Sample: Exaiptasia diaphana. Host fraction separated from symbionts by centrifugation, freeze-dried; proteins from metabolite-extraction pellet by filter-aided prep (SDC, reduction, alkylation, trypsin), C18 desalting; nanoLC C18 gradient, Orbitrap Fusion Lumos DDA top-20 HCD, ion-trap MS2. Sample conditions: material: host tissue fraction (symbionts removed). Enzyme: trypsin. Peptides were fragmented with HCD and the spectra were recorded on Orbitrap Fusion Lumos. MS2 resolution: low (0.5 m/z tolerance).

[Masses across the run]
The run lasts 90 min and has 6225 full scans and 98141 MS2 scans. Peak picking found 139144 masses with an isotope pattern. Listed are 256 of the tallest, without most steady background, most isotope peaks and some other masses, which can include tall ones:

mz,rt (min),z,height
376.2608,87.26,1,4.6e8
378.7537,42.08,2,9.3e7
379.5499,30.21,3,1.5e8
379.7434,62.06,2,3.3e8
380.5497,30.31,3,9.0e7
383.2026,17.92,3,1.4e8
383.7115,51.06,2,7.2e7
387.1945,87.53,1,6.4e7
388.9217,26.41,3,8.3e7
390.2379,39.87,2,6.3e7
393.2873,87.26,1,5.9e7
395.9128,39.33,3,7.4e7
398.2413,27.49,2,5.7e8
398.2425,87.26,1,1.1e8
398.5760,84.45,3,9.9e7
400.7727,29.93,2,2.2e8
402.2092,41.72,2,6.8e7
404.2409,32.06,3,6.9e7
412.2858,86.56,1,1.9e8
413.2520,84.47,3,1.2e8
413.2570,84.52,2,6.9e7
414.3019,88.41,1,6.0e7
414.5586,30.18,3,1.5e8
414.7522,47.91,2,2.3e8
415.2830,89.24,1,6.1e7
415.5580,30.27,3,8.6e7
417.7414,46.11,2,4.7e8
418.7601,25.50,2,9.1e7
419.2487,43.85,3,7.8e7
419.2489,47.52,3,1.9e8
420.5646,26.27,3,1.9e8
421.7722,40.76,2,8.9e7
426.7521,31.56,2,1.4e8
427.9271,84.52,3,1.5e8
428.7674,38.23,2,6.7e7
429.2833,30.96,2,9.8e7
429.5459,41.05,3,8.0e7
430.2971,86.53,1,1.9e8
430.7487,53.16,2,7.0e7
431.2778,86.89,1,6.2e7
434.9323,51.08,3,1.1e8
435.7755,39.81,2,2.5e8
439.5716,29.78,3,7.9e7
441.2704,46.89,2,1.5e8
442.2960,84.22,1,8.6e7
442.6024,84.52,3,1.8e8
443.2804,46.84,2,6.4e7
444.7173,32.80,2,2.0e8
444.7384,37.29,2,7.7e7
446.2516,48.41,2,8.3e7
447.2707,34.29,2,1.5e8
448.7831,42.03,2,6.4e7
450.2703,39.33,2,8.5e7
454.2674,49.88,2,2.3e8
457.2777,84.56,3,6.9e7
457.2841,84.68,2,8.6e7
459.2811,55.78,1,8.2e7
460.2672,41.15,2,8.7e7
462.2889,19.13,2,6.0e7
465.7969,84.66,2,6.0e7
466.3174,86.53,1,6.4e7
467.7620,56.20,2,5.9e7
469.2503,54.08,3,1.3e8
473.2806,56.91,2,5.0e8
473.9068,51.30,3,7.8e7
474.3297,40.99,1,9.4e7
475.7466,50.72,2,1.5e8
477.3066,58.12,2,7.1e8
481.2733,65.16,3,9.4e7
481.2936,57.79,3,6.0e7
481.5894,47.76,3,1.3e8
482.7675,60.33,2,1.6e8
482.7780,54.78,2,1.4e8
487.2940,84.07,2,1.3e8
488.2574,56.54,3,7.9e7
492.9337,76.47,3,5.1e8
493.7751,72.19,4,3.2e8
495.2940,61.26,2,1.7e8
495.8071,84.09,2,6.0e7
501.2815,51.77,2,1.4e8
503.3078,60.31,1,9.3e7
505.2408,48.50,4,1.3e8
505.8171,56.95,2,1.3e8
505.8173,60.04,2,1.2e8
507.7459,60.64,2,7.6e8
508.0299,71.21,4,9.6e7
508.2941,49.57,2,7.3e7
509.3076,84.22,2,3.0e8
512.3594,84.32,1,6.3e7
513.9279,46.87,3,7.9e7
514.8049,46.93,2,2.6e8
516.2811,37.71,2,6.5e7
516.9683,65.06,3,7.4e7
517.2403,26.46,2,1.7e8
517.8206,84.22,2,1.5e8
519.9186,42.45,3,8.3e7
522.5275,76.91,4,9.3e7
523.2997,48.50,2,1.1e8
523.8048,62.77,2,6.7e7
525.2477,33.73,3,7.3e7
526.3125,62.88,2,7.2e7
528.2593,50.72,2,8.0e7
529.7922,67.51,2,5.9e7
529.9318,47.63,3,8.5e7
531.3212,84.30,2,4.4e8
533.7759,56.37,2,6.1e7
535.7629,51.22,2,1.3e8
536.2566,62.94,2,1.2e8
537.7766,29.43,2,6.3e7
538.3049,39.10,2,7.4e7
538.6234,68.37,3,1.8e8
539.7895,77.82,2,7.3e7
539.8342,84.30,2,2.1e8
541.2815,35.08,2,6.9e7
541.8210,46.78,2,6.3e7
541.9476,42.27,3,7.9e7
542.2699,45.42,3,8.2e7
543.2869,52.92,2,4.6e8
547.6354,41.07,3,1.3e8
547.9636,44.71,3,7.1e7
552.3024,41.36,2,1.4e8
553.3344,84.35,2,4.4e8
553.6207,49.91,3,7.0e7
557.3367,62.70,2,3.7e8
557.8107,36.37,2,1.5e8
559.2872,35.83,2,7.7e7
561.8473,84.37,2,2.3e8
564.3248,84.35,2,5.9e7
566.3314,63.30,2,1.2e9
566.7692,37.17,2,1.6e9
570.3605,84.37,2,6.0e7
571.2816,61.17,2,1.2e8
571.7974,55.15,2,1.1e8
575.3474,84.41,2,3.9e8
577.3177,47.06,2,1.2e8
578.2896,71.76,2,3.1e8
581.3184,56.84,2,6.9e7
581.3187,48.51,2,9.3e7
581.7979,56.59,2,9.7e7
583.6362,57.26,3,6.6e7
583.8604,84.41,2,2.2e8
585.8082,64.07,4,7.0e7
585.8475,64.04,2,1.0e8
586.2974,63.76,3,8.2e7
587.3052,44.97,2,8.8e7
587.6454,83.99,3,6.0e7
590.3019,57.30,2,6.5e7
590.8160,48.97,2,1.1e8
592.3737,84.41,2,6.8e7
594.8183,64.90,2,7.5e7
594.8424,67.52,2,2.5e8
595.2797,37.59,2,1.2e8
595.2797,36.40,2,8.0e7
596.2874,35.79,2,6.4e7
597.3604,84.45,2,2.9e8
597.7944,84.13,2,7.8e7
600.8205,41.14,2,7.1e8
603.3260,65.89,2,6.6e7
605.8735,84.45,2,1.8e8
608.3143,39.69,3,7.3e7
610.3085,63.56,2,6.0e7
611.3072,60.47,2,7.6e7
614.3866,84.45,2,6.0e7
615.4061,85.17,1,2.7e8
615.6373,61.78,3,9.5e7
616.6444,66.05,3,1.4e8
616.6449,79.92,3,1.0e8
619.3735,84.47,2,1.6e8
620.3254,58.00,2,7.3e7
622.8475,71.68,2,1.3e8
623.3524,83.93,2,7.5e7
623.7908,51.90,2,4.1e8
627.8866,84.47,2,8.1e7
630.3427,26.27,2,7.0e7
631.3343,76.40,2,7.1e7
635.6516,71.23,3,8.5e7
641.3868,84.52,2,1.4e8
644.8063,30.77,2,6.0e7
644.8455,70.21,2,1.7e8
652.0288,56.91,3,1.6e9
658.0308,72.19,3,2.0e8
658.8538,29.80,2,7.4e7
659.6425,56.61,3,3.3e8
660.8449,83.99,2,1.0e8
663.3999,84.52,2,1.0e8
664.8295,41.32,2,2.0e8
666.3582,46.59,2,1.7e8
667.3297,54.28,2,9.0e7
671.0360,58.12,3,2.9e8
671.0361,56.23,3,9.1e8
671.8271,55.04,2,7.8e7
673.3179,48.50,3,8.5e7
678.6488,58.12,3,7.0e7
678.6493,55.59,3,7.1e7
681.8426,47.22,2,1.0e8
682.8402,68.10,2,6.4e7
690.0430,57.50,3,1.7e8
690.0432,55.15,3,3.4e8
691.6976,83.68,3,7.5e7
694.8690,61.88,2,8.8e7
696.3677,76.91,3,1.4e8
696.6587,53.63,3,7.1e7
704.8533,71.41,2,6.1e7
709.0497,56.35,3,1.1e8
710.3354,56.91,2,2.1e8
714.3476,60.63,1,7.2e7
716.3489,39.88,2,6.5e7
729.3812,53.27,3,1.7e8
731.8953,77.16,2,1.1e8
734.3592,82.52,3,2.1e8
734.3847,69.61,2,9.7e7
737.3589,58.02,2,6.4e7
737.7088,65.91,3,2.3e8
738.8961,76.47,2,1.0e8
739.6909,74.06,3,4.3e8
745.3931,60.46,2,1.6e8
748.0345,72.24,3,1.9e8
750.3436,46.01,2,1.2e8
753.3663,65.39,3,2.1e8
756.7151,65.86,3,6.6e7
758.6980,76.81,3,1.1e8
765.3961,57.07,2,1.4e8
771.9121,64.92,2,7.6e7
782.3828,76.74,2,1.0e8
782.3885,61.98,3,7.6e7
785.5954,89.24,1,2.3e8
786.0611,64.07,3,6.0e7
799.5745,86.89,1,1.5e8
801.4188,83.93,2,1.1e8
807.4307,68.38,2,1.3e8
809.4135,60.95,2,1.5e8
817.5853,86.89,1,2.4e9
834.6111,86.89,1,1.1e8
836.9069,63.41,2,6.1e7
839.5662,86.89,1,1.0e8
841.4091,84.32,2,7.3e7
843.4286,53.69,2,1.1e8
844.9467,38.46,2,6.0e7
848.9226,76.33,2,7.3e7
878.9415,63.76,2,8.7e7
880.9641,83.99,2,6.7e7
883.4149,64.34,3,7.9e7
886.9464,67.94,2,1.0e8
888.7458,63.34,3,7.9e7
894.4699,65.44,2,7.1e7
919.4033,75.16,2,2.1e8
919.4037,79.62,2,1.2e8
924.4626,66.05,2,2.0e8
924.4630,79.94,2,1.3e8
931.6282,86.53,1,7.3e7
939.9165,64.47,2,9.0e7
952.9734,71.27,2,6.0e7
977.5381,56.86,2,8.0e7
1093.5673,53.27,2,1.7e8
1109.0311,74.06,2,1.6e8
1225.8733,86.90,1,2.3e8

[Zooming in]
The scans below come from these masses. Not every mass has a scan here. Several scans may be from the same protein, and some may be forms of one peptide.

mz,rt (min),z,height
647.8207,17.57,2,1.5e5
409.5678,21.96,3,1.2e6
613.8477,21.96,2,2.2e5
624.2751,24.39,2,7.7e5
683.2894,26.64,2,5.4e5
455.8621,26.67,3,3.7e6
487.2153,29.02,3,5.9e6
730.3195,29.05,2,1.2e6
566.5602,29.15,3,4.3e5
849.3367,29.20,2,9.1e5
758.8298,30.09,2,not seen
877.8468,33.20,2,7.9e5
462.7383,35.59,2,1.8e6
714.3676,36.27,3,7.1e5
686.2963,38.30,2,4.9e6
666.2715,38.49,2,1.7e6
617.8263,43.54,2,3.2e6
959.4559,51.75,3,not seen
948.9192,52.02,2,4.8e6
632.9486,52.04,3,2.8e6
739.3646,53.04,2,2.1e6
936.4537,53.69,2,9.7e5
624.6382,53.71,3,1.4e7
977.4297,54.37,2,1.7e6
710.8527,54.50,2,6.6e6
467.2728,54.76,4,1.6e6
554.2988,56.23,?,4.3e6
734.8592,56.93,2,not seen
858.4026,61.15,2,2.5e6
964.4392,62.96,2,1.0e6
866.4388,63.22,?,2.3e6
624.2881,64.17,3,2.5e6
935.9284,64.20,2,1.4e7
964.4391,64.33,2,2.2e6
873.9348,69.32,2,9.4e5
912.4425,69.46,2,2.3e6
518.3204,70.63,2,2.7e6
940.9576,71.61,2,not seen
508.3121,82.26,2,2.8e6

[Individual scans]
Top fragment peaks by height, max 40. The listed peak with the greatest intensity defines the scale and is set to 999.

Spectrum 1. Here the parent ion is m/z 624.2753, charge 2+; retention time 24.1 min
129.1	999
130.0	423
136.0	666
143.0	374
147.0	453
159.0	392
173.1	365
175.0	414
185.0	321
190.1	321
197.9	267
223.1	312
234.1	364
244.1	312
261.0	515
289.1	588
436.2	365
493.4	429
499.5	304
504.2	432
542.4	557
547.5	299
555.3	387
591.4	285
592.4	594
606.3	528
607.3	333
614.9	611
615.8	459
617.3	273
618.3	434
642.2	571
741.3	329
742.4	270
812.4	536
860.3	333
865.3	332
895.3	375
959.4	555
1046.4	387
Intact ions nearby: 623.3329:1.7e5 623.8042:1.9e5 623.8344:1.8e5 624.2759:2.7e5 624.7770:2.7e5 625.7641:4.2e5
Rank 1: [+57.0215]-C[+57.0215]AM[+15.9949]AVSTGYSK [0.75] / none of these [0.25]
Assignments: 129.1 [y1-H2O] | 136.0 [Imm-Y] | 147.0 [y1] | 190.1 [a1] | 234.1 [y2] | 261.0 [a2] | 289.1 [b2] | 436.2 [b3] | 555.3 [y5] | 606.3 [b5] | 642.2 [y6] | 741.3 [y7] | 812.4 [y8] | 959.4 [y9]

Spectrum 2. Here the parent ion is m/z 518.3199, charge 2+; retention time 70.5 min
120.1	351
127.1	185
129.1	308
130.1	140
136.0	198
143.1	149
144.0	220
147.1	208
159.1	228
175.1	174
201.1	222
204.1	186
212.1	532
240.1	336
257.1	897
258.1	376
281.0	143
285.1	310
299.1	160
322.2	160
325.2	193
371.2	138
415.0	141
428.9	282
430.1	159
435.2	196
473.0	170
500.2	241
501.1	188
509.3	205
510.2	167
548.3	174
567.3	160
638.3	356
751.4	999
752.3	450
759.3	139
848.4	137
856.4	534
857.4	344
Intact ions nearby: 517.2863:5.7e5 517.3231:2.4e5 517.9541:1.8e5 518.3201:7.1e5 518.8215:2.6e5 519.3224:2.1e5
Rank 1: [+57.0215]-NILAHLLGK [0.65] / none of these [0.35]
Assignments: 129.1 [y1-H2O] | 144.0 [a1] | 147.1 [y1] | 204.1 [y2] | 257.1 [a2] | 285.1 [b2] | 509.3 [p-H2O²⁺] | 567.3 [y5] | 638.3 [y6] | 751.4 [y7] | 752.3 [y7 M+1]

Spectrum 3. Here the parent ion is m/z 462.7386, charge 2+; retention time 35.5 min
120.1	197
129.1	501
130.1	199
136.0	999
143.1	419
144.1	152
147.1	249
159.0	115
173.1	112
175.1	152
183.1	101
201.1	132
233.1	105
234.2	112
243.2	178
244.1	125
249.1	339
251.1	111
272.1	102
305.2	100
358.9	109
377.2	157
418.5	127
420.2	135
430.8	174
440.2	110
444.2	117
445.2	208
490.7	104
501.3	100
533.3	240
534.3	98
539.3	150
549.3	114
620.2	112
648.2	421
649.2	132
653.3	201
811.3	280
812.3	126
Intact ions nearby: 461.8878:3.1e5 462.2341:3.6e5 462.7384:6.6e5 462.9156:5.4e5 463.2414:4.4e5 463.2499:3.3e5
Rank 1: LYDIDASK [0.99]
Assignments: 129.1 [y1-H2O] | 136.0 [Imm-Y] | 147.1 [y1] | 234.2 [y2] | 249.1 [a2] | 305.2 [y3] | 420.2 [y4] | 533.3 [y5] | 534.3 [y5 M+1] | 620.2 [b5] | 648.2 [y6] | 649.2 [y6 M+1] | 811.3 [y7] | 812.3 [y7 M+1]

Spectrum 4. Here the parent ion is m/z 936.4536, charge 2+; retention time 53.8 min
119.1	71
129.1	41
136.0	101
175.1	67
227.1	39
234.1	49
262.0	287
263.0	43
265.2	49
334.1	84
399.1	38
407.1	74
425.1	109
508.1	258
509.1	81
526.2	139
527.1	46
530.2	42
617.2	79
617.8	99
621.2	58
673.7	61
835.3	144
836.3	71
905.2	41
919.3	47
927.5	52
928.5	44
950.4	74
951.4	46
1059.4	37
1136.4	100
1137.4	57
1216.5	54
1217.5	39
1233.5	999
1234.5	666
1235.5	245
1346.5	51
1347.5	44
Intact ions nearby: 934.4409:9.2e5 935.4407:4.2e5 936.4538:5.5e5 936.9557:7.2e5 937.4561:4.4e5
Rank 1: TC[+57.0215]YTLPGEDYNAALKR [0.99]
Assignments: 136.0 [Imm-Y] | 175.1 [y1] | 234.1 [a2] | 262.0 [b2] | 399.1 [y3-NH3] | 407.1 [b3-H2O] | 425.1 [b3] | 508.1 [b4-H2O] | 509.1 [b4-H2O M+1] | 526.2 [b4] | 527.1 [b4 M+1] | 617.2 [y11²⁺] | 621.2 [b5-H2O] | 673.7 [y12²⁺] | 835.3 [y7] | 836.3 [y7 M+1] | 905.2 [b8-NH3] | 927.5 [p-H2O²⁺] | 950.4 [y8] | 951.4 [y8 M+1] | 1136.4 [y10] | 1137.4 [y10 M+1] | 1216.5 [y11-NH3] | 1217.5 [y11-NH3 M+1] | 1233.5 [y11] | 1234.5 [y11 M+1] | 1346.5 [y12] | 1347.5 [y12 M+1]

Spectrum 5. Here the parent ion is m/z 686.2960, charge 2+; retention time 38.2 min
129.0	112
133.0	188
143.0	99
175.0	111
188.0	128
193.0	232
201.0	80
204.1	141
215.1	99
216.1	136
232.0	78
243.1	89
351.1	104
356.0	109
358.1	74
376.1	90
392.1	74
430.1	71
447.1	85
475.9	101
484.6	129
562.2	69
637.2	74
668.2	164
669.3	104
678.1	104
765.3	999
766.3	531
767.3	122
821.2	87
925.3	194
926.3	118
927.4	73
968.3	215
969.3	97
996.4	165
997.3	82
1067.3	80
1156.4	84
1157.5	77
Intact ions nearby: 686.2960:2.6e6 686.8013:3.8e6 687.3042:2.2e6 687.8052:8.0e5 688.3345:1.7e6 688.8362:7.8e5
Rank 1: NTC[+57.0215]AC[+57.0215]PPGYFGK [0.99]
Assignments: 129.0 [y1-H2O] | 188.0 [a2] | 204.1 [y2] | 216.1 [b2] | 351.1 [y3] | 358.1 [b3-H2O] | 376.1 [b3] | 430.1 [b4-NH3] | 447.1 [b4] | 668.2 [y6] | 765.3 [y7] | 766.3 [y7 M+1] | 925.3 [y8] | 926.3 [y8 M+1] | 996.4 [y9] | 997.3 [y9 M+1] | 1156.4 [y10] | 1157.5 [y10 M+1]

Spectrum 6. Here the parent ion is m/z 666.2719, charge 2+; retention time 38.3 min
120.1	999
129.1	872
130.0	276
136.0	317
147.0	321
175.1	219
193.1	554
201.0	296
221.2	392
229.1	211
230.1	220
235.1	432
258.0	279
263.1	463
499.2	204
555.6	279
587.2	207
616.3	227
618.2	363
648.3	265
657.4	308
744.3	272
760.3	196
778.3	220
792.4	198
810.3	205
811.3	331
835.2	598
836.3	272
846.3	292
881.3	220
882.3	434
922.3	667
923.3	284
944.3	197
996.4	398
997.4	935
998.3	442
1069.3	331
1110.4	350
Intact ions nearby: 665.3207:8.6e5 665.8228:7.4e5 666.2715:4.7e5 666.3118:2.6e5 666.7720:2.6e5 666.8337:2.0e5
Rank 1: FDFSGC[+57.0215]GGNENK [0.99]
Assignments: 129.1 [y1-H2O] | 147.0 [y1] | 235.1 [a2] | 263.1 [b2] | 618.2 [y6] | 657.4 [p-H2O²⁺] | 778.3 [y7] | 810.3 [b8-H2O] | 835.2 [y8] | 836.3 [y8 M+1] | 922.3 [y9] | 923.3 [y9 M+1] | 1069.3 [y10]

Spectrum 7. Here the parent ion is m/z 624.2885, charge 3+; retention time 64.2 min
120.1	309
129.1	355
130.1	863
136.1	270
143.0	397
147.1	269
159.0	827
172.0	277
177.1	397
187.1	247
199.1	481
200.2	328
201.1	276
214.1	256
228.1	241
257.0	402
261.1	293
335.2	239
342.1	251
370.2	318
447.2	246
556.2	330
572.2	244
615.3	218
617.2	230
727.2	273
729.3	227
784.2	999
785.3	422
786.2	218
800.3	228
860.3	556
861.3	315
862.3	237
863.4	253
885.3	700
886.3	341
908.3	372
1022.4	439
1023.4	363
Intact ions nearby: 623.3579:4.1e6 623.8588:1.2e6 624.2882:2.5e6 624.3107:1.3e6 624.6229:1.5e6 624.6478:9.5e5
Rank 1: AANIDSLDWTGNDYSTK [0.99]
Assignments: 129.1 [y1-H2O or b3²⁺] | 136.1 [Imm-Y] | 143.0 [b2] | 147.1 [y1] | 159.0 [Imm-W] | 257.0 [b3] | 335.2 [y3] | 342.1 [a4] | 370.2 [b4] | 572.2 [b6] | 727.2 [y6] | 784.2 [y7] | 785.3 [y7 M+1] | 800.3 [b8] | 863.4 [b16²⁺] | 885.3 [y8] | 886.3 [y8 M+1]

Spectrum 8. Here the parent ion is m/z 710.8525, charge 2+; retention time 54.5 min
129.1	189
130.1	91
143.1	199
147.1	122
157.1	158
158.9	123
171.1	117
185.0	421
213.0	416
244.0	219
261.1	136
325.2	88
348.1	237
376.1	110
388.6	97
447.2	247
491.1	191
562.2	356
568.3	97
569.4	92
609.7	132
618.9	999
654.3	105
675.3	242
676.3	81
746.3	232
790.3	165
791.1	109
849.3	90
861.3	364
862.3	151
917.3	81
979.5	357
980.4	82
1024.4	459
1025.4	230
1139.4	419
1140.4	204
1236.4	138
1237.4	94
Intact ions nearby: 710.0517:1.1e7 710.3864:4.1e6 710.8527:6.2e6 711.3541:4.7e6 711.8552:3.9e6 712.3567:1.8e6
Rank 1: LAPDYDALDVSNK [0.99]
Assignments: 129.1 [y1-H2O] | 147.1 [y1] | 157.1 [a2] | 185.0 [b2] | 244.0 [y2-NH3] | 261.1 [y2] | 348.1 [y3] | 447.2 [y4] | 562.2 [y5] | 609.7 [y11-H2O²⁺] | 618.9 [y11²⁺] | 654.3 [y12²⁺] | 675.3 [y6 or b6] | 746.3 [y7] | 861.3 [y8] | 862.3 [y8 M+1] | 1024.4 [y9] | 1025.4 [y9 M+1] | 1139.4 [y10] | 1140.4 [y10 M+1] | 1236.4 [y11] | 1237.4 [y11 M+1]

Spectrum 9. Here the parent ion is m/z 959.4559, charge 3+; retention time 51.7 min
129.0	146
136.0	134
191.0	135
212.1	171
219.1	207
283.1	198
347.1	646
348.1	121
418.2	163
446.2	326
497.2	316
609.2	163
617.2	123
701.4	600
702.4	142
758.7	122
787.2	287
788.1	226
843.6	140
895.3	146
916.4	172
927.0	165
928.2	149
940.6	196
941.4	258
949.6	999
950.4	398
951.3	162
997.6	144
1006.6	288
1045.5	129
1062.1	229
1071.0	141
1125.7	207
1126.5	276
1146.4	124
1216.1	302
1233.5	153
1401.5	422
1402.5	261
Rank 1: M[+15.9949]AQVYQQNPNLGDPASTEEGLRENAK [0.99]
Assignments: 129.0 [y1-H2O] | 136.0 [Imm-Y] | 191.0 [a2] | 219.1 [b2] | 347.1 [b3] | 418.2 [a4] | 446.2 [b4] | 609.2 [b5] | 617.2 [y5] | 701.4 [y13²⁺] | 758.7 [y14²⁺] | 916.4 [y8] | 940.6 [y18-H2O²⁺] | 949.6 [y18²⁺] | 997.6 [y19-H2O²⁺] | 1006.6 [y19²⁺] | 1045.5 [y9 or b19²⁺] | 1071.0 [y20²⁺] | 1125.7 [y21-H2O²⁺] | 1146.4 [y10] | 1216.1 [y22²⁺] | 1233.5 [y11] | 1401.5 [y13] | 1402.5 [y13 M+1]

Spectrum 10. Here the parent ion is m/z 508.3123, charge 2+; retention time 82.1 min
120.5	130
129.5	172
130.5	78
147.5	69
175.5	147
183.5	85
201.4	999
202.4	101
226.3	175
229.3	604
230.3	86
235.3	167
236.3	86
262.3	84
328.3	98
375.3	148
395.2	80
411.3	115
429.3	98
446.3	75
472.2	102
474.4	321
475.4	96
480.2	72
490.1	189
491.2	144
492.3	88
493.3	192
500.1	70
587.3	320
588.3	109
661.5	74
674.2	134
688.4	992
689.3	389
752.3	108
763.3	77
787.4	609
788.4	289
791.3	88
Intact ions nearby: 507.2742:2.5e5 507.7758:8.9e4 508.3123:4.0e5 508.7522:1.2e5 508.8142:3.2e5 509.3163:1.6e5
Rank 1: DLVTLVLSR [0.99]
Assignments: 201.4 [a2] | 229.3 [b2] | 262.3 [y2] | 328.3 [b3] | 375.3 [y3] | 411.3 [b4-H2O] | 429.3 [b4] | 474.4 [y4] | 475.4 [y4 M+1] | 587.3 [y5] | 588.3 [y5 M+1] | 688.4 [y6] | 689.3 [y6 M+1] | 787.4 [y7] | 788.4 [y7 M+1]

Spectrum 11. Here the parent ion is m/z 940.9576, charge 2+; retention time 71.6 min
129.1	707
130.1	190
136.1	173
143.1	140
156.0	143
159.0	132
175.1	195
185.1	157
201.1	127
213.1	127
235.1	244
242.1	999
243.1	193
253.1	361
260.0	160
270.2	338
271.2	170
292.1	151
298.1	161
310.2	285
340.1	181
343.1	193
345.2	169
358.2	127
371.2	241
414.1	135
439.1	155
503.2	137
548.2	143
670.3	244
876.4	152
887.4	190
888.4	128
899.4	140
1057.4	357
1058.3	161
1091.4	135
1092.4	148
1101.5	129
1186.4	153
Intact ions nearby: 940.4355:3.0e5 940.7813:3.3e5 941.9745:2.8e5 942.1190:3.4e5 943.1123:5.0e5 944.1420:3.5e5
Rank 1: [+57.0215]-VLYDFEGTNDGELPVR [0.35] / VLYD[+57.0215]FEGTNDGELPVR [0.30] / none of these [0.35]
These differ only in where the modification sits.
Assignments under the best match: 129.1 [a1] | 136.1 [Imm-Y] | 175.1 [y1] | 242.1 [a2] | 270.2 [b2] | 371.2 [y3] | 548.2 [b4] | 670.3 [y6] | 899.4 [y8] | 1057.4 [y10] | 1058.3 [y10 M+1] | 1186.4 [y11]

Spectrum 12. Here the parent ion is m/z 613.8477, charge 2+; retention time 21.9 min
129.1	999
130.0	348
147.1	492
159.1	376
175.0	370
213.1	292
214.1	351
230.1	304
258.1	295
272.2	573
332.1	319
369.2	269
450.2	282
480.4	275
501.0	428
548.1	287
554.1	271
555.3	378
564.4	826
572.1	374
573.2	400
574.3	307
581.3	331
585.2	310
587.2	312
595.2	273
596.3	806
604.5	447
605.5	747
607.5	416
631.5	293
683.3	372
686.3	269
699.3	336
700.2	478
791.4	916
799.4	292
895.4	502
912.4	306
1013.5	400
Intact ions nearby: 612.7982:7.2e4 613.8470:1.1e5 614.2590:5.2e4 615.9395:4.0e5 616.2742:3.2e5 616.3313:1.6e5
Rank 1: VNTLVRPDGQK [0.99]
Assignments: 147.1 [y1] | 214.1 [b2] | 258.1 [y2-NH3] | 332.1 [y3] | 564.4 [y10²⁺] | 604.5 [p-H2O²⁺] | 683.3 [b6] | 700.2 [y6] | 799.4 [y7] | 895.4 [b8] | 912.4 [y8] | 1013.5 [y9]

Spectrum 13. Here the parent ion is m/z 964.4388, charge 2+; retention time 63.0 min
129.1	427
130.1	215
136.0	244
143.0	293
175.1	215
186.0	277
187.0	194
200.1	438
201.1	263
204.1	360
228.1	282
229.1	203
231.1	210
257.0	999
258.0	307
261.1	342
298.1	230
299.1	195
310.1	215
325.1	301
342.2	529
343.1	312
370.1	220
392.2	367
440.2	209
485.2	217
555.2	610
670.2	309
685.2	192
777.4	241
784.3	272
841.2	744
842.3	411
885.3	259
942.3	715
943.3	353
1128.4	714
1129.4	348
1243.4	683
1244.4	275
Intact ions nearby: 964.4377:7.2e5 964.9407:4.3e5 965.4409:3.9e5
Rank 1: no reliable match

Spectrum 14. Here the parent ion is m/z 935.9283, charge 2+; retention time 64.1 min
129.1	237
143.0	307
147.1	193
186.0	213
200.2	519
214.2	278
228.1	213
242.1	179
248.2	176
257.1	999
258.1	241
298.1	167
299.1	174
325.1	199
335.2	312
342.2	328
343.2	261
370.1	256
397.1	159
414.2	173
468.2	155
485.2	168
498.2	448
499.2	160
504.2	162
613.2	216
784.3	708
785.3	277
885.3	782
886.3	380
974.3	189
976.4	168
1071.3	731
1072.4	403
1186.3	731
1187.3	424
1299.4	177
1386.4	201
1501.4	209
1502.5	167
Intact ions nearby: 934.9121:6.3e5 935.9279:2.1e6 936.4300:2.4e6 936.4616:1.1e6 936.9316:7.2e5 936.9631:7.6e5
The same neutral mass as scan 7, at another charge and at about the same time. The peaks in common include scan 7's b2, b3, b4, y1, y3, y7 and y8.
Rank 1: AANIDSLDWTGNDYSTK [0.99]
Assignments: 143.0 [b2] | 147.1 [y1] | 248.2 [y2] | 257.1 [b3] | 335.2 [y3] | 342.2 [a4] | 370.1 [b4] | 468.2 [b5-NH3] | 485.2 [b5] | 498.2 [y4] | 499.2 [y4 M+1] | 613.2 [y5] | 784.3 [y7] | 785.3 [y7 M+1] | 885.3 [y8] | 886.3 [y8 M+1] | 1071.3 [y9] | 1072.4 [y9 M+1] | 1186.3 [y10] | 1187.3 [y10 M+1] | 1299.4 [y11] | 1386.4 [y12] | 1501.4 [y13] | 1502.5 [y13 M+1]

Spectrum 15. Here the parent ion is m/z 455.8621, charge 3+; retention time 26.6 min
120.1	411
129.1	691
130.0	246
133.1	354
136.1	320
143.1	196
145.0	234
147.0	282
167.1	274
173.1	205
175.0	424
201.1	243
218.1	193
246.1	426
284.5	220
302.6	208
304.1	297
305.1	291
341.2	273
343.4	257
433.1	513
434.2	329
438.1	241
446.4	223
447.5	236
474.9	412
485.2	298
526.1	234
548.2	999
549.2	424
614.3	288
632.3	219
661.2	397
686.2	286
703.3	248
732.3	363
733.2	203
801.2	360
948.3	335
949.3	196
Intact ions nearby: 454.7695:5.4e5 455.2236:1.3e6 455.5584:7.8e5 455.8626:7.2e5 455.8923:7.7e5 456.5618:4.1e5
Rank 1: SGC[+57.0215]IFDC[+57.0215]GQHGK [0.99]
Assignments: 120.1 [Imm-F] | 129.1 [y1-H2O] | 145.0 [b2] | 147.0 [y1] | 341.2 [y3] | 343.4 [y6²⁺] | 474.9 [y8²⁺] | 526.1 [y5] | 686.2 [y6] | 801.2 [y7] | 948.3 [y8] | 949.3 [y8 M+1]

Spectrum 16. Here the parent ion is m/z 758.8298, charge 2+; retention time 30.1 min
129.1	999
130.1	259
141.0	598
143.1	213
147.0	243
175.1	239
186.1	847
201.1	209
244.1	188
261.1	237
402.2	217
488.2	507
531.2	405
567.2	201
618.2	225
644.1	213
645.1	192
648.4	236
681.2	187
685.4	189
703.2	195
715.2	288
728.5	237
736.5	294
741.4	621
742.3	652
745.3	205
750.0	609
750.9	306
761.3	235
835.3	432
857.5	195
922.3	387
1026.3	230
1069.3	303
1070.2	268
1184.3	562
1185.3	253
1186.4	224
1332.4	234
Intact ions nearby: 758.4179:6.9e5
Relative to scan 6, this peptide measures about 185.12 Da heavier. Shared peaks include scan 6's y1, y6, y8, y9 and y10.
Rank 1: [+57.0215]-KFDFSGC[+57.0215]GGNENK [0.65] / K[+57.0215]FDFSGC[+57.0215]GGNENK [0.15] / none of these [0.20]
These differ only in where the modification sits.
Assignments under the best match: 129.1 [y1-H2O] | 147.0 [y1] | 186.1 [b1] | 244.1 [y2-NH3] | 261.1 [y2] | 567.2 [a4] | 618.2 [y6] | 750.0 [p-H2O²⁺] | 835.3 [y8] | 922.3 [y9] | 1069.3 [y10] | 1184.3 [y11] | 1185.3 [y11 M+1]

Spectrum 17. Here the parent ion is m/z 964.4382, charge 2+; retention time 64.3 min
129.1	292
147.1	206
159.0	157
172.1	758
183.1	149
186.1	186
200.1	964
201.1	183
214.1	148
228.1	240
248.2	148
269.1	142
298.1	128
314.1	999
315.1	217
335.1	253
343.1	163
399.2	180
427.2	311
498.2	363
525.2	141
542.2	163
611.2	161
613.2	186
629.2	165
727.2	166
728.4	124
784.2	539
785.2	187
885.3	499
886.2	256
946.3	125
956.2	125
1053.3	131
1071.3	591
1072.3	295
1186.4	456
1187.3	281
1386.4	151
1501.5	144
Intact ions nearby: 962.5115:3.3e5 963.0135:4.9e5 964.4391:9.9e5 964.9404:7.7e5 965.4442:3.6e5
Compared with scan 7, this peptide measures about 57.02 Da heavier. Recurring here: that scan's y1, y3, y6, y7 and y8. Moved by the same mass: that scan's b2 to 200.1, b3 to 314.1, b4 to 427.2, b6 to 629.2.
Rank 1: [+57.0215]-AANIDSLDWTGNDYSTK [0.80] / none of these [0.20]
Assignments: 129.1 [b1] | 147.1 [y1] | 159.0 [Imm-W] | 172.1 [a2] | 200.1 [b2] | 248.2 [y2] | 314.1 [b3] | 335.1 [y3] | 399.2 [a4] | 427.2 [b4] | 498.2 [y4] | 525.2 [b5-NH3] | 542.2 [b5] | 611.2 [b6-H2O] | 613.2 [y5] | 629.2 [b6] | 727.2 [y6] | 784.2 [y7] | 785.2 [y7 M+1] | 885.3 [y8] | 886.2 [y8 M+1] | 1053.3 [y9-H2O] | 1071.3 [y9] | 1072.3 [y9 M+1] | 1186.4 [y10] | 1187.3 [y10 M+1] | 1386.4 [y12] | 1501.5 [y13]

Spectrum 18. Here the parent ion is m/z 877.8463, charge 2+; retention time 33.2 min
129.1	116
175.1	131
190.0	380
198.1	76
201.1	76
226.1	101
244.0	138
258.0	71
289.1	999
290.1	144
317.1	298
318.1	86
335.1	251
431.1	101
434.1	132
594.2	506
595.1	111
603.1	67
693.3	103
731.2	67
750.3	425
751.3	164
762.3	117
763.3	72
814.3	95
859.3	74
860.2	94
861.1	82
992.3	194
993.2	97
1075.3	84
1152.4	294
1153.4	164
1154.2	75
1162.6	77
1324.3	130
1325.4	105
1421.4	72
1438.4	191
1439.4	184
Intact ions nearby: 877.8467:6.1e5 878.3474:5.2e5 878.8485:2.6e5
Rank 1: [+57.0215]-C[+57.0215]VNGDC[+57.0215]NQGVC[+57.0215]VC[+57.0215]R [0.75] / none of these [0.25]
Assignments: 175.1 [y1] | 190.0 [a1] | 289.1 [a2] | 317.1 [b2] | 335.1 [y2] | 431.1 [b3] | 434.1 [y3] | 594.2 [y4] | 595.1 [y4 M+1] | 603.1 [b5] | 693.3 [y5] | 750.3 [y6] | 751.3 [y6 M+1] | 859.3 [b7-H2O] | 860.2 [b7-NH3] | 992.3 [y8] | 993.2 [y8 M+1] | 1152.4 [y9] | 1153.4 [y9 M+1] | 1324.3 [y11] | 1325.4 [y11 M+1] | 1421.4 [y12-NH3] | 1438.4 [y12] | 1439.4 [y12 M+1]

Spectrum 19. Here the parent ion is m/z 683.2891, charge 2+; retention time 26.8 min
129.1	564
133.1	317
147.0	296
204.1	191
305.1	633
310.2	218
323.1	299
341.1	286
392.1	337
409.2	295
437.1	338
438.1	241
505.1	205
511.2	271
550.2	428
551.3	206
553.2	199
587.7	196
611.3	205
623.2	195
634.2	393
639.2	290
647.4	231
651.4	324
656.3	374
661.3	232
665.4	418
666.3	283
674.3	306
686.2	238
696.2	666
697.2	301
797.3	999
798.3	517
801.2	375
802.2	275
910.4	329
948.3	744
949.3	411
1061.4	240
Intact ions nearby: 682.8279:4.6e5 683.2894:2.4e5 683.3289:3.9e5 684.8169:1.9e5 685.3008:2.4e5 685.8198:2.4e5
Same neutral mass as scan 15, in a different charge state and at about the same time. Recurring here: scan 15's y1, y3, y6, y7 and y8.
Rank 1: SGC[+57.0215]IFDC[+57.0215]GQHGK [0.99]
Assignments: 129.1 [y1-H2O] | 147.0 [y1] | 204.1 [y2] | 305.1 [b3] | 323.1 [y3-H2O] | 341.1 [y3] | 611.3 [y10²⁺] | 674.3 [p-H2O²⁺] | 686.2 [y6] | 801.2 [y7] | 948.3 [y8] | 949.3 [y8 M+1] | 1061.4 [y9]

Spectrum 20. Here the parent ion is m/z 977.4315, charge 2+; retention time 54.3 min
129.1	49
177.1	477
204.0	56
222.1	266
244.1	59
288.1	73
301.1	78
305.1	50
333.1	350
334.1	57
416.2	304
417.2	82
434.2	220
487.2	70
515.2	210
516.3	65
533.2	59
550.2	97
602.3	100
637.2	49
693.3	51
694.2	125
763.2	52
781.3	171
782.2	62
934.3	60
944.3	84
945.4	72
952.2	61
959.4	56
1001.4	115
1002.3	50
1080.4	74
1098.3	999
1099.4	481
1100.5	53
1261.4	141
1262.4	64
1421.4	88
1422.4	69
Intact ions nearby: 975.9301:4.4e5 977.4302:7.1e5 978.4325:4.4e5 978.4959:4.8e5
Rank 1: [+57.0215]-FQTVC[+57.0215]YPGYSGSGC[+57.0215]SVK [0.70] / none of these [0.30]
Assignments: 129.1 [y1-H2O] | 177.1 [a1] | 305.1 [a2] | 333.1 [y3 or b2] | 416.2 [b3-H2O] | 417.2 [b3-H2O M+1] | 434.2 [b3] | 515.2 [b4-H2O] | 550.2 [y5] | 637.2 [y6] | 693.3 [b5] | 694.2 [y7] | 763.2 [y8-H2O] | 781.3 [y8] | 782.2 [y8 M+1] | 944.3 [y9] | 1001.4 [y10] | 1002.3 [y10 M+1] | 1080.4 [y11-H2O] | 1098.3 [y11] | 1099.4 [y11 M+1] | 1261.4 [y12] | 1262.4 [y12 M+1] | 1421.4 [y13] | 1422.4 [y13 M+1]

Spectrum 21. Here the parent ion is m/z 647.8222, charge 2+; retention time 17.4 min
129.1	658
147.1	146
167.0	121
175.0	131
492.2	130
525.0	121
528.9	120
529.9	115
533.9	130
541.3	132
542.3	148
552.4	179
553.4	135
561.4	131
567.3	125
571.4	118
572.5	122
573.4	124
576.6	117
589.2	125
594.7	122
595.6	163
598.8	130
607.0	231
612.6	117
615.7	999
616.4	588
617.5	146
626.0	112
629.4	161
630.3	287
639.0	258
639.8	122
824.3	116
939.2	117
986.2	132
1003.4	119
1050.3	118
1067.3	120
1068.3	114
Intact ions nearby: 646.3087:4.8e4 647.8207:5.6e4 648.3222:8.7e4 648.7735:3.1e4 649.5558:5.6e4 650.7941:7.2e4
Rank 1: KVQDSLDQSM[+15.9949]K [0.90]
Assignments: 129.1 [y1-H2O] | 147.1 [y1] | 541.3 [b5-NH3] | 639.0 [p-H2O²⁺] | 824.3 [y7] | 939.2 [y8] | 1067.3 [y9]

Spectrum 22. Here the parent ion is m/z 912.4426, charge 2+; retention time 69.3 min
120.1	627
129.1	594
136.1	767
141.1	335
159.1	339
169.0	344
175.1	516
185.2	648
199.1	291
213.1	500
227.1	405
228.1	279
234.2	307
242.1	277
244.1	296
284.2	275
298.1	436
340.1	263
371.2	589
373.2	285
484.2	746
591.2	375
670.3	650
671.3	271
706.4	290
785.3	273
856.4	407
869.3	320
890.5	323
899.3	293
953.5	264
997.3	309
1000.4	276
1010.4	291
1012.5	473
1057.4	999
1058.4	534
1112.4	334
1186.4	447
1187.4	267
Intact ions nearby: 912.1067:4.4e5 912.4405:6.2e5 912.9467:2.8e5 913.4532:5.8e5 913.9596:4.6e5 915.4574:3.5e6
Rank 1: VLYDFEGTNDGELPVR [0.99]
Assignments: 120.1 [Imm-F] | 136.1 [Imm-Y] | 175.1 [y1] | 185.2 [a2] | 213.1 [b2] | 371.2 [y3] | 484.2 [y4] | 670.3 [y6] | 671.3 [y6 M+1] | 785.3 [y7] | 899.3 [y8] | 1000.4 [y9] | 1057.4 [y10] | 1058.4 [y10 M+1] | 1186.4 [y11] | 1187.4 [y11 M+1]

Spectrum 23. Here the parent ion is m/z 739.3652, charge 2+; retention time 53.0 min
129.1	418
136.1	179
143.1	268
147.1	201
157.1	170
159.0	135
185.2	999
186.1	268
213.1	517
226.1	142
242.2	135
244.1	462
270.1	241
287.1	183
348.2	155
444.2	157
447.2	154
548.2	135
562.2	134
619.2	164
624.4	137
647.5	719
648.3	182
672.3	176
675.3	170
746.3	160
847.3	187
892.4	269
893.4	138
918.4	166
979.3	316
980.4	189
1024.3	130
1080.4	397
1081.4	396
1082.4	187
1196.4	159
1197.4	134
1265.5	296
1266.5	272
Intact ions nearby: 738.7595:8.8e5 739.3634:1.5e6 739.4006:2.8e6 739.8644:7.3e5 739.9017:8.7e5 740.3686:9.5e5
Compared with scan 8, this peptide measures about 57.03 Da heavier. Shared peaks include scan 8's b2, y1, y3, y4, y5 and y7. Shifted by that mass, divided by the ion's charge: scan 8's y8 to 918.4, y10 to 1196.4, y11²⁺ to 647.5.
Rank 1: LAPDYD[+57.0215]ALDVSNK [0.65] / LAPDYDALD[+57.0215]VSNK [0.05] / none of these [0.30]
These differ only in where the modification sits.
Assignments under the best match: 129.1 [y1-H2O] | 136.1 [Imm-Y] | 147.1 [y1] | 157.1 [a2] | 185.2 [b2] | 244.1 [y2-NH3] | 348.2 [y3] | 447.2 [y4] | 562.2 [y5] | 647.5 [y11²⁺] | 675.3 [y6] | 746.3 [y7] | 918.4 [y8] | 1196.4 [y10] | 1197.4 [y10 M+1]

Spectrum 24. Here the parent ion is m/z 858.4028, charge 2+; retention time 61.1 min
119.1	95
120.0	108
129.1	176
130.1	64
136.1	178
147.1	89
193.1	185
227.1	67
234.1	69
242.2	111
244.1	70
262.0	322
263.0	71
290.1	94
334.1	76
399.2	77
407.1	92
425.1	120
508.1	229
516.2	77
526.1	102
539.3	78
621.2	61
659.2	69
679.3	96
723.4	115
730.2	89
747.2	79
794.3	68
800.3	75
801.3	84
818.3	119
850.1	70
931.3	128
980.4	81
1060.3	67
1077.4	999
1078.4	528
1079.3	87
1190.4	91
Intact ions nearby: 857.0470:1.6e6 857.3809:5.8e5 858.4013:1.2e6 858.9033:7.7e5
Relative to scan 4, the neutral mass is about 156.10 Da lighter. The peaks in common include scan 4's b2, b3 and b4. Shifted by that mass, divided by the ion's charge: that scan's y7 to 679.3 (y6 here), y8 to 794.3 (y7 here), y10 to 980.4 (y9 here), y11 to 1077.4 (y10 here), y11²⁺ to 539.3 (y10²⁺ here).
Rank 1: TC[+57.0215]YTLPGEDYNAALK [0.99]
Assignments: 129.1 [y1-H2O] | 136.1 [Imm-Y] | 147.1 [y1] | 234.1 [a2] | 242.2 [y2-H2O] | 244.1 [b2-H2O] | 262.0 [b2] | 407.1 [b3-H2O] | 425.1 [b3] | 508.1 [b4-H2O] | 516.2 [y5] | 526.1 [b4] | 539.3 [y10²⁺] | 621.2 [b5-H2O] | 679.3 [y6] | 794.3 [y7] | 980.4 [y9] | 1060.3 [y10-NH3] | 1077.4 [y10] | 1078.4 [y10 M+1] | 1190.4 [y11]

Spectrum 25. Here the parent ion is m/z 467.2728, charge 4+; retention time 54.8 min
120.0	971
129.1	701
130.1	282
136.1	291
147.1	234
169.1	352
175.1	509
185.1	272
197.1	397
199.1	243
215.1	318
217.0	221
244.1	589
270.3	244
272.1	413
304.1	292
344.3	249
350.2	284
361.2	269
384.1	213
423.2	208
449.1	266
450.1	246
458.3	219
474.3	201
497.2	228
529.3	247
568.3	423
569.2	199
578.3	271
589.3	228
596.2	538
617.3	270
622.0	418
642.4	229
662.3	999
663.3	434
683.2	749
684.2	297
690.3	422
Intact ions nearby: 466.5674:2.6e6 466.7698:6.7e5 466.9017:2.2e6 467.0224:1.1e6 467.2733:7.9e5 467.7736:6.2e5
Rank 1: PVLNAKPNFEILKEPR with an M+1 precursor [0.98]
Assignments: 120.0 [Imm-F] | 169.1 [a2] | 175.1 [y1] | 197.1 [b2] | 272.1 [y2] | 384.1 [y3-NH3] | 529.3 [y4] | 622.0 [y10²⁺] | 642.4 [y5]

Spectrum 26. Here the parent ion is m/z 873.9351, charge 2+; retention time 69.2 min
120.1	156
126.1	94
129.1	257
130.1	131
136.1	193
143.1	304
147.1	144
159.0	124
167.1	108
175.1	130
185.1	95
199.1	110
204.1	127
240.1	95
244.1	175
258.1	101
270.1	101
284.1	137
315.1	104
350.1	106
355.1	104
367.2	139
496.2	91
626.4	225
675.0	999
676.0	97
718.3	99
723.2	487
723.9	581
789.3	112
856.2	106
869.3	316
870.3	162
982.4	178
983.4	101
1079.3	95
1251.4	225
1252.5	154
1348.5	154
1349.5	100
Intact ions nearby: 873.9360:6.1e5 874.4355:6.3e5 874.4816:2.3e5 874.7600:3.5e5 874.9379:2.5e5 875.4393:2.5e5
Rank 1: TSLPPPGDIPFEEYGK [0.99]
Assignments: 120.1 [Imm-F] | 129.1 [y1-H2O] | 136.1 [Imm-Y] | 147.1 [y1] | 204.1 [y2] | 284.1 [b3-H2O] | 350.1 [y3-NH3] | 367.2 [y3] | 496.2 [y4 or b5] | 626.4 [y11²⁺] | 675.0 [y12²⁺] | 723.2 [y13²⁺] | 869.3 [y7] | 870.3 [y7 M+1] | 982.4 [y8] | 983.4 [y8 M+1] | 1079.3 [y9-H2O] | 1251.4 [y11 or b12] | 1348.5 [y12] | 1349.5 [y12 M+1]

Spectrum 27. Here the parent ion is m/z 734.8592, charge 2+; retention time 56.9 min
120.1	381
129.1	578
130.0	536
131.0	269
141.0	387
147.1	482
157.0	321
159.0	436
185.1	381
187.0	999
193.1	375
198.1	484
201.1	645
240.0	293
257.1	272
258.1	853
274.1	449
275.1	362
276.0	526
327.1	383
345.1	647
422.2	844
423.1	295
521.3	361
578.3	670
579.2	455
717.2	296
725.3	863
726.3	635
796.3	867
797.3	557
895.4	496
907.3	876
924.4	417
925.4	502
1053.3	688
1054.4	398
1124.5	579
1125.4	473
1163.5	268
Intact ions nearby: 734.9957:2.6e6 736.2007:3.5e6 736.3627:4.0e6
Rank 1: ASGEAEQAFGVFQK [0.99]
Assignments: 120.1 [Imm-F] | 141.0 [b2-H2O] | 147.1 [y1] | 159.0 [b2] | 198.1 [b3-H2O] | 257.1 [y2-H2O] | 275.1 [y2] | 327.1 [b4-H2O] | 345.1 [b4] | 422.2 [y3] | 423.1 [y3 M+1] | 521.3 [y4] | 578.3 [y5] | 725.3 [y6] | 796.3 [y7] | 797.3 [y7 M+1] | 924.4 [y8] | 1053.3 [y9] | 1054.4 [y9 M+1] | 1124.5 [y10] | 1125.4 [y10 M+1]

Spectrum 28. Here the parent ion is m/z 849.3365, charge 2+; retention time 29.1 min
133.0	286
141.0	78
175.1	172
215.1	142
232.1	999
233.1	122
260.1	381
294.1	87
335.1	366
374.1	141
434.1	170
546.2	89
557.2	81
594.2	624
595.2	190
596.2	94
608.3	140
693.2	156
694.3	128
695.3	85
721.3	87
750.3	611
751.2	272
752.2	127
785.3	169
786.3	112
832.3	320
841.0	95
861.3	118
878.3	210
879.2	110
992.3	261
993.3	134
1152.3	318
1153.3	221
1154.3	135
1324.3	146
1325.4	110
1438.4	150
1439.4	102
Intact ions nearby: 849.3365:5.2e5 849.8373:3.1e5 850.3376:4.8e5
Rank 1: C[+57.0215]VNGDC[+57.0215]NQGVC[+57.0215]VC[+57.0215]R [0.99]
Assignments: 133.0 [a1] | 175.1 [y1] | 232.1 [a2] | 260.1 [b2] | 335.1 [y2] | 374.1 [b3] | 434.1 [y3] | 546.2 [b5] | 594.2 [y4] | 595.2 [y4 M+1] | 693.2 [y5] | 750.3 [y6] | 751.2 [y6 M+1] | 841.0 [p-NH3²⁺] | 861.3 [y7-NH3] | 878.3 [y7] | 879.2 [y7 M+1] | 992.3 [y8] | 993.3 [y8 M+1] | 1152.3 [y9] | 1153.3 [y9 M+1] | 1324.3 [y11] | 1325.4 [y11 M+1] | 1438.4 [y12] | 1439.4 [y12 M+1]

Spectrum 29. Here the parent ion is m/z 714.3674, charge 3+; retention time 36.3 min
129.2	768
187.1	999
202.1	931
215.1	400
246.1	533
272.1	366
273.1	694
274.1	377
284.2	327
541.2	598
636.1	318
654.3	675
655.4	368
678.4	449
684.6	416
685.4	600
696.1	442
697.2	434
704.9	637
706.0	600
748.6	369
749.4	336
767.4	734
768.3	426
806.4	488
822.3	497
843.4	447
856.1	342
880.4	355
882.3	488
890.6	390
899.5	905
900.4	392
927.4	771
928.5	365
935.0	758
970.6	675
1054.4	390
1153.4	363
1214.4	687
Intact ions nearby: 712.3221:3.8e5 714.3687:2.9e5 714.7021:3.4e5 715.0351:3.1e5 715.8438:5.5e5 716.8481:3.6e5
Rank 1: SNAASVDGKQDSTILIEQHK [0.99]
Assignments: 202.1 [b2] | 273.1 [b3] | 284.2 [y2] | 541.2 [y4] | 654.3 [y5] | 655.4 [y5 M+1] | 767.4 [y6] | 768.3 [y6 M+1] | 806.4 [y14²⁺] | 856.1 [y15²⁺] | 880.4 [y7] | 899.5 [y16²⁺] | 935.0 [y17²⁺] | 970.6 [y18²⁺]

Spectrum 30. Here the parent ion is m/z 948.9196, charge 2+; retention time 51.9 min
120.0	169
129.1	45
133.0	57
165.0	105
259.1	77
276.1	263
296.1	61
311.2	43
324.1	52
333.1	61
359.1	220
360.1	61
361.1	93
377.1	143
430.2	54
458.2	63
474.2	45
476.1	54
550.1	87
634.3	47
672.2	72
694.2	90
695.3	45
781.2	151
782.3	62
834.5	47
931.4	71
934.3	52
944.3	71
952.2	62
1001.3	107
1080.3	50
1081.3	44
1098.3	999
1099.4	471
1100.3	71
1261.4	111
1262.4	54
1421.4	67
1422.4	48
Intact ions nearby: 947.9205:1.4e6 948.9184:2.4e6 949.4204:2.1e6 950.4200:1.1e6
Rank 1: FQTVC[+57.0215]YPGYSGSGC[+57.0215]SVK [0.99]
Assignments: 129.1 [y1-H2O] | 259.1 [b2-NH3] | 276.1 [b2] | 333.1 [y3] | 359.1 [b3-H2O] | 377.1 [b3] | 458.2 [b4-H2O] | 550.1 [y5] | 694.2 [y7] | 695.3 [y7 M+1] | 781.2 [y8 or b6-H2O] | 944.3 [y9] | 1001.3 [y10] | 1080.3 [y11-H2O] | 1098.3 [y11] | 1099.4 [y11 M+1] | 1261.4 [y12] | 1262.4 [y12 M+1] | 1421.4 [y13] | 1422.4 [y13 M+1]

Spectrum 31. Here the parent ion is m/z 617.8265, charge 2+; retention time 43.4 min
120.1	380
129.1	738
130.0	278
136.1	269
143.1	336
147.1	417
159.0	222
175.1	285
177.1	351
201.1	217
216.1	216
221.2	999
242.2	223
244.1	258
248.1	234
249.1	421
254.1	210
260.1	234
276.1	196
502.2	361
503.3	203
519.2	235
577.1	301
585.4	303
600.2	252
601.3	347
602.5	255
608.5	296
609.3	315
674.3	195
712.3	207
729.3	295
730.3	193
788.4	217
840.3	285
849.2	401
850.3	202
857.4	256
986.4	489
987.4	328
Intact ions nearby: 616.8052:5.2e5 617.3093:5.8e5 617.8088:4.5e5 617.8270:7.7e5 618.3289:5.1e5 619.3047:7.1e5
Rank 1: TFEQQVNQLK [0.99]
Assignments: 120.1 [Imm-F] | 129.1 [y1-H2O] | 147.1 [y1] | 221.2 [a2] | 242.2 [y2-H2O] | 249.1 [b2] | 260.1 [y2] | 502.2 [y4] | 601.3 [y5] | 712.3 [y6-NH3] | 729.3 [y6] | 840.3 [y7-NH3] | 857.4 [y7] | 986.4 [y8] | 987.4 [y8 M+1]

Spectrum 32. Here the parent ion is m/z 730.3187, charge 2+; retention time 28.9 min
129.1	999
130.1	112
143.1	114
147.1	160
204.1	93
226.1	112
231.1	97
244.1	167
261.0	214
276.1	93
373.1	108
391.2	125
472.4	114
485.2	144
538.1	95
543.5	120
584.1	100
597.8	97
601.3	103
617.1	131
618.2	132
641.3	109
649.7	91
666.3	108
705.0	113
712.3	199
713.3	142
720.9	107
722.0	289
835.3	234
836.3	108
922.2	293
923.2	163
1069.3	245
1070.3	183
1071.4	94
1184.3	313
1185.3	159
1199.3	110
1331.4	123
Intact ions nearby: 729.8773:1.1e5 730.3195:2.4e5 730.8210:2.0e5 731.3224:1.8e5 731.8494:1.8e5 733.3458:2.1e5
Compared with scan 6, this peptide measures about 128.09 Da heavier. The peaks in common include scan 6's y1, y6, y8, y9 and y10. Shifted by that mass: scan 6's b2 to 391.2 (b3 here).
Rank 1: KFDFSGC[+57.0215]GGNENK [0.99]
Assignments: 129.1 [y1-H2O] | 147.1 [y1] | 244.1 [y2-NH3] | 261.0 [y2] | 276.1 [b2] | 373.1 [b3-H2O or y3-NH3] | 391.2 [b3] | 538.1 [b4] | 618.2 [y6] | 666.3 [y12²⁺] | 835.3 [y8] | 836.3 [y8 M+1] | 922.2 [y9] | 923.2 [y9 M+1] | 1069.3 [y10] | 1184.3 [y11] | 1185.3 [y11 M+1] | 1199.3 [b11] | 1331.4 [y12]

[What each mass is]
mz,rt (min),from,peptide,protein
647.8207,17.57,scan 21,KVQDSLDQSM[+15.9949]K,Uncharacterized protein (A0A913XJ28)
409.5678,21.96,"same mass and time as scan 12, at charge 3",VNTLVRPDGQK,Large ribosomal subunit protein uL23 N-terminal domain-containing protein (A0A913XSQ3)
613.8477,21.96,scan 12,VNTLVRPDGQK,Large ribosomal subunit protein uL23 N-terminal domain-containing protein (A0A913XSQ3)
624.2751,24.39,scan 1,[+57.0215]-C[+57.0215]AM[+15.9949]AVSTGYSK (uncertain),"Uncharacterized protein (A0A913YQI2), if the peptide is right"
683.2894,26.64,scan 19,SGC[+57.0215]IFDC[+57.0215]GQHGK,Uncharacterized protein (A0A913YQI2)
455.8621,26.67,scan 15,SGC[+57.0215]IFDC[+57.0215]GQHGK,Uncharacterized protein (A0A913YQI2)
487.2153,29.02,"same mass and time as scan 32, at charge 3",KFDFSGC[+57.0215]GGNENK,Uncharacterized protein (A0A913YQI2)
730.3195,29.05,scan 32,KFDFSGC[+57.0215]GGNENK,Uncharacterized protein (A0A913YQI2)
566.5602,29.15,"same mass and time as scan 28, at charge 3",C[+57.0215]VNGDC[+57.0215]NQGVC[+57.0215]VC[+57.0215]R,Uncharacterized protein (A0A913YQI2)
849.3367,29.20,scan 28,C[+57.0215]VNGDC[+57.0215]NQGVC[+57.0215]VC[+57.0215]R,Uncharacterized protein (A0A913YQI2)
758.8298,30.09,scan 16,[+57.0215]-KFDFSGC[+57.0215]GGNENK (uncertain),"Uncharacterized protein (A0A913YQI2), if the peptide is right"
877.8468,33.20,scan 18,[+57.0215]-C[+57.0215]VNGDC[+57.0215]NQGVC[+57.0215]VC[+57.0215]R (uncertain),"Uncharacterized protein (A0A913YQI2), if the peptide is right"
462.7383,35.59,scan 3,LYDIDASK,Large ribosomal subunit protein uL23 N-terminal domain-containing protein (A0A913XSQ3)
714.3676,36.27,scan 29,SNAASVDGKQDSTILIEQHK,Uncharacterized protein (A0A913XJ28)
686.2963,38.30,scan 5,NTC[+57.0215]AC[+57.0215]PPGYFGK,Uncharacterized protein (A0A913YQI2)
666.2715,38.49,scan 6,FDFSGC[+57.0215]GGNENK,Uncharacterized protein (A0A913YQI2)
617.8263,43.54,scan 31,TFEQQVNQLK,Uncharacterized protein (A0A913XJ28)
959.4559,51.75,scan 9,M[+15.9949]AQVYQQNPNLGDPASTEEGLRENAK,Uncharacterized protein (A0A913XJ28)
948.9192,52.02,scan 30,FQTVC[+57.0215]YPGYSGSGC[+57.0215]SVK,Uncharacterized protein (A0A913YQI2)
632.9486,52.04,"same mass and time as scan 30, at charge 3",FQTVC[+57.0215]YPGYSGSGC[+57.0215]SVK,Uncharacterized protein (A0A913YQI2)
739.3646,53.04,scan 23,LAPDYD[+57.0215]ALDVSNK (uncertain),"Large ribosomal subunit protein uL23 N-terminal domain-containing protein (A0A913XSQ3), if the peptide is right"
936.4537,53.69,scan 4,TC[+57.0215]YTLPGEDYNAALKR,Uncharacterized protein (A0A913YQI2)
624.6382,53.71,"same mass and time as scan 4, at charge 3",TC[+57.0215]YTLPGEDYNAALKR,Uncharacterized protein (A0A913YQI2)
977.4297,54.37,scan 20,[+57.0215]-FQTVC[+57.0215]YPGYSGSGC[+57.0215]SVK (uncertain),"Uncharacterized protein (A0A913YQI2), if the peptide is right"
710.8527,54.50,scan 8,LAPDYDALDVSNK,Large ribosomal subunit protein uL23 N-terminal domain-containing protein (A0A913XSQ3)
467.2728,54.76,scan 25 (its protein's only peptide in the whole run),PVLNAKPNFEILKEPR with an M+1 precursor,MARVEL domain-containing protein (A0A913X3K5) (rests on one peptide)
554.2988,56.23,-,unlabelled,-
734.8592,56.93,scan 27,ASGEAEQAFGVFQK,Uncharacterized protein (A0A913XJ28)
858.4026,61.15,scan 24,TC[+57.0215]YTLPGEDYNAALK,Uncharacterized protein (A0A913YQI2)
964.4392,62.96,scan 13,unlabelled,-
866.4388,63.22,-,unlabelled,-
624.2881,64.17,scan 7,AANIDSLDWTGNDYSTK,Uncharacterized protein (A0A913YQI2)
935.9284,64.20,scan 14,AANIDSLDWTGNDYSTK,Uncharacterized protein (A0A913YQI2)
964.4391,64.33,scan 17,[+57.0215]-AANIDSLDWTGNDYSTK (uncertain),"Uncharacterized protein (A0A913YQI2), if the peptide is right"
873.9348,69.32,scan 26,TSLPPPGDIPFEEYGK,Uncharacterized protein (A0A913XJ28)
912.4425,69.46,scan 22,VLYDFEGTNDGELPVR,Uncharacterized protein (A0A913XJ28)
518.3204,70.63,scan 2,[+57.0215]-NILAHLLGK (uncertain),"Uncharacterized protein (A0A913YQI2), if the peptide is right"
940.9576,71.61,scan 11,[+57.0215]-VLYDFEGTNDGELPVR (only a guess),"Uncharacterized protein (A0A913XJ28), if the peptide is right"
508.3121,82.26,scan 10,DLVTLVLSR,AP complex subunit sigma (A0A913XFX9)

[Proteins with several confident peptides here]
- Scans 3, 8 and 12: 3 peptides of Large ribosomal subunit protein uL23 N-terminal domain-containing protein (A0A913XSQ3). These scans cover residues 117-135 and 141-153 of its 157 residues. Scan 23 may belong here too.
- Scans 4, 5, 6, 7, 14, 15, 19, 24, 28, 30 and 32: 9 peptides of Uncharacterized protein (A0A913YQI2). These scans cover residues 213-224, 250-263, 292-303, 361-377, 400-416, 486-498 and 722-737 of its 2245 residues. Scans 1, 2, 16, 17, 18 and 20 may belong here too.
- Scans 9, 21, 22, 26, 27, 29 and 31: 7 peptides of Uncharacterized protein (A0A913XJ28). These scans cover residues 119-129, 141-154, 251-286, 339-348, 357-382 and 461-476 of its 515 residues. Scan 11 may belong here too.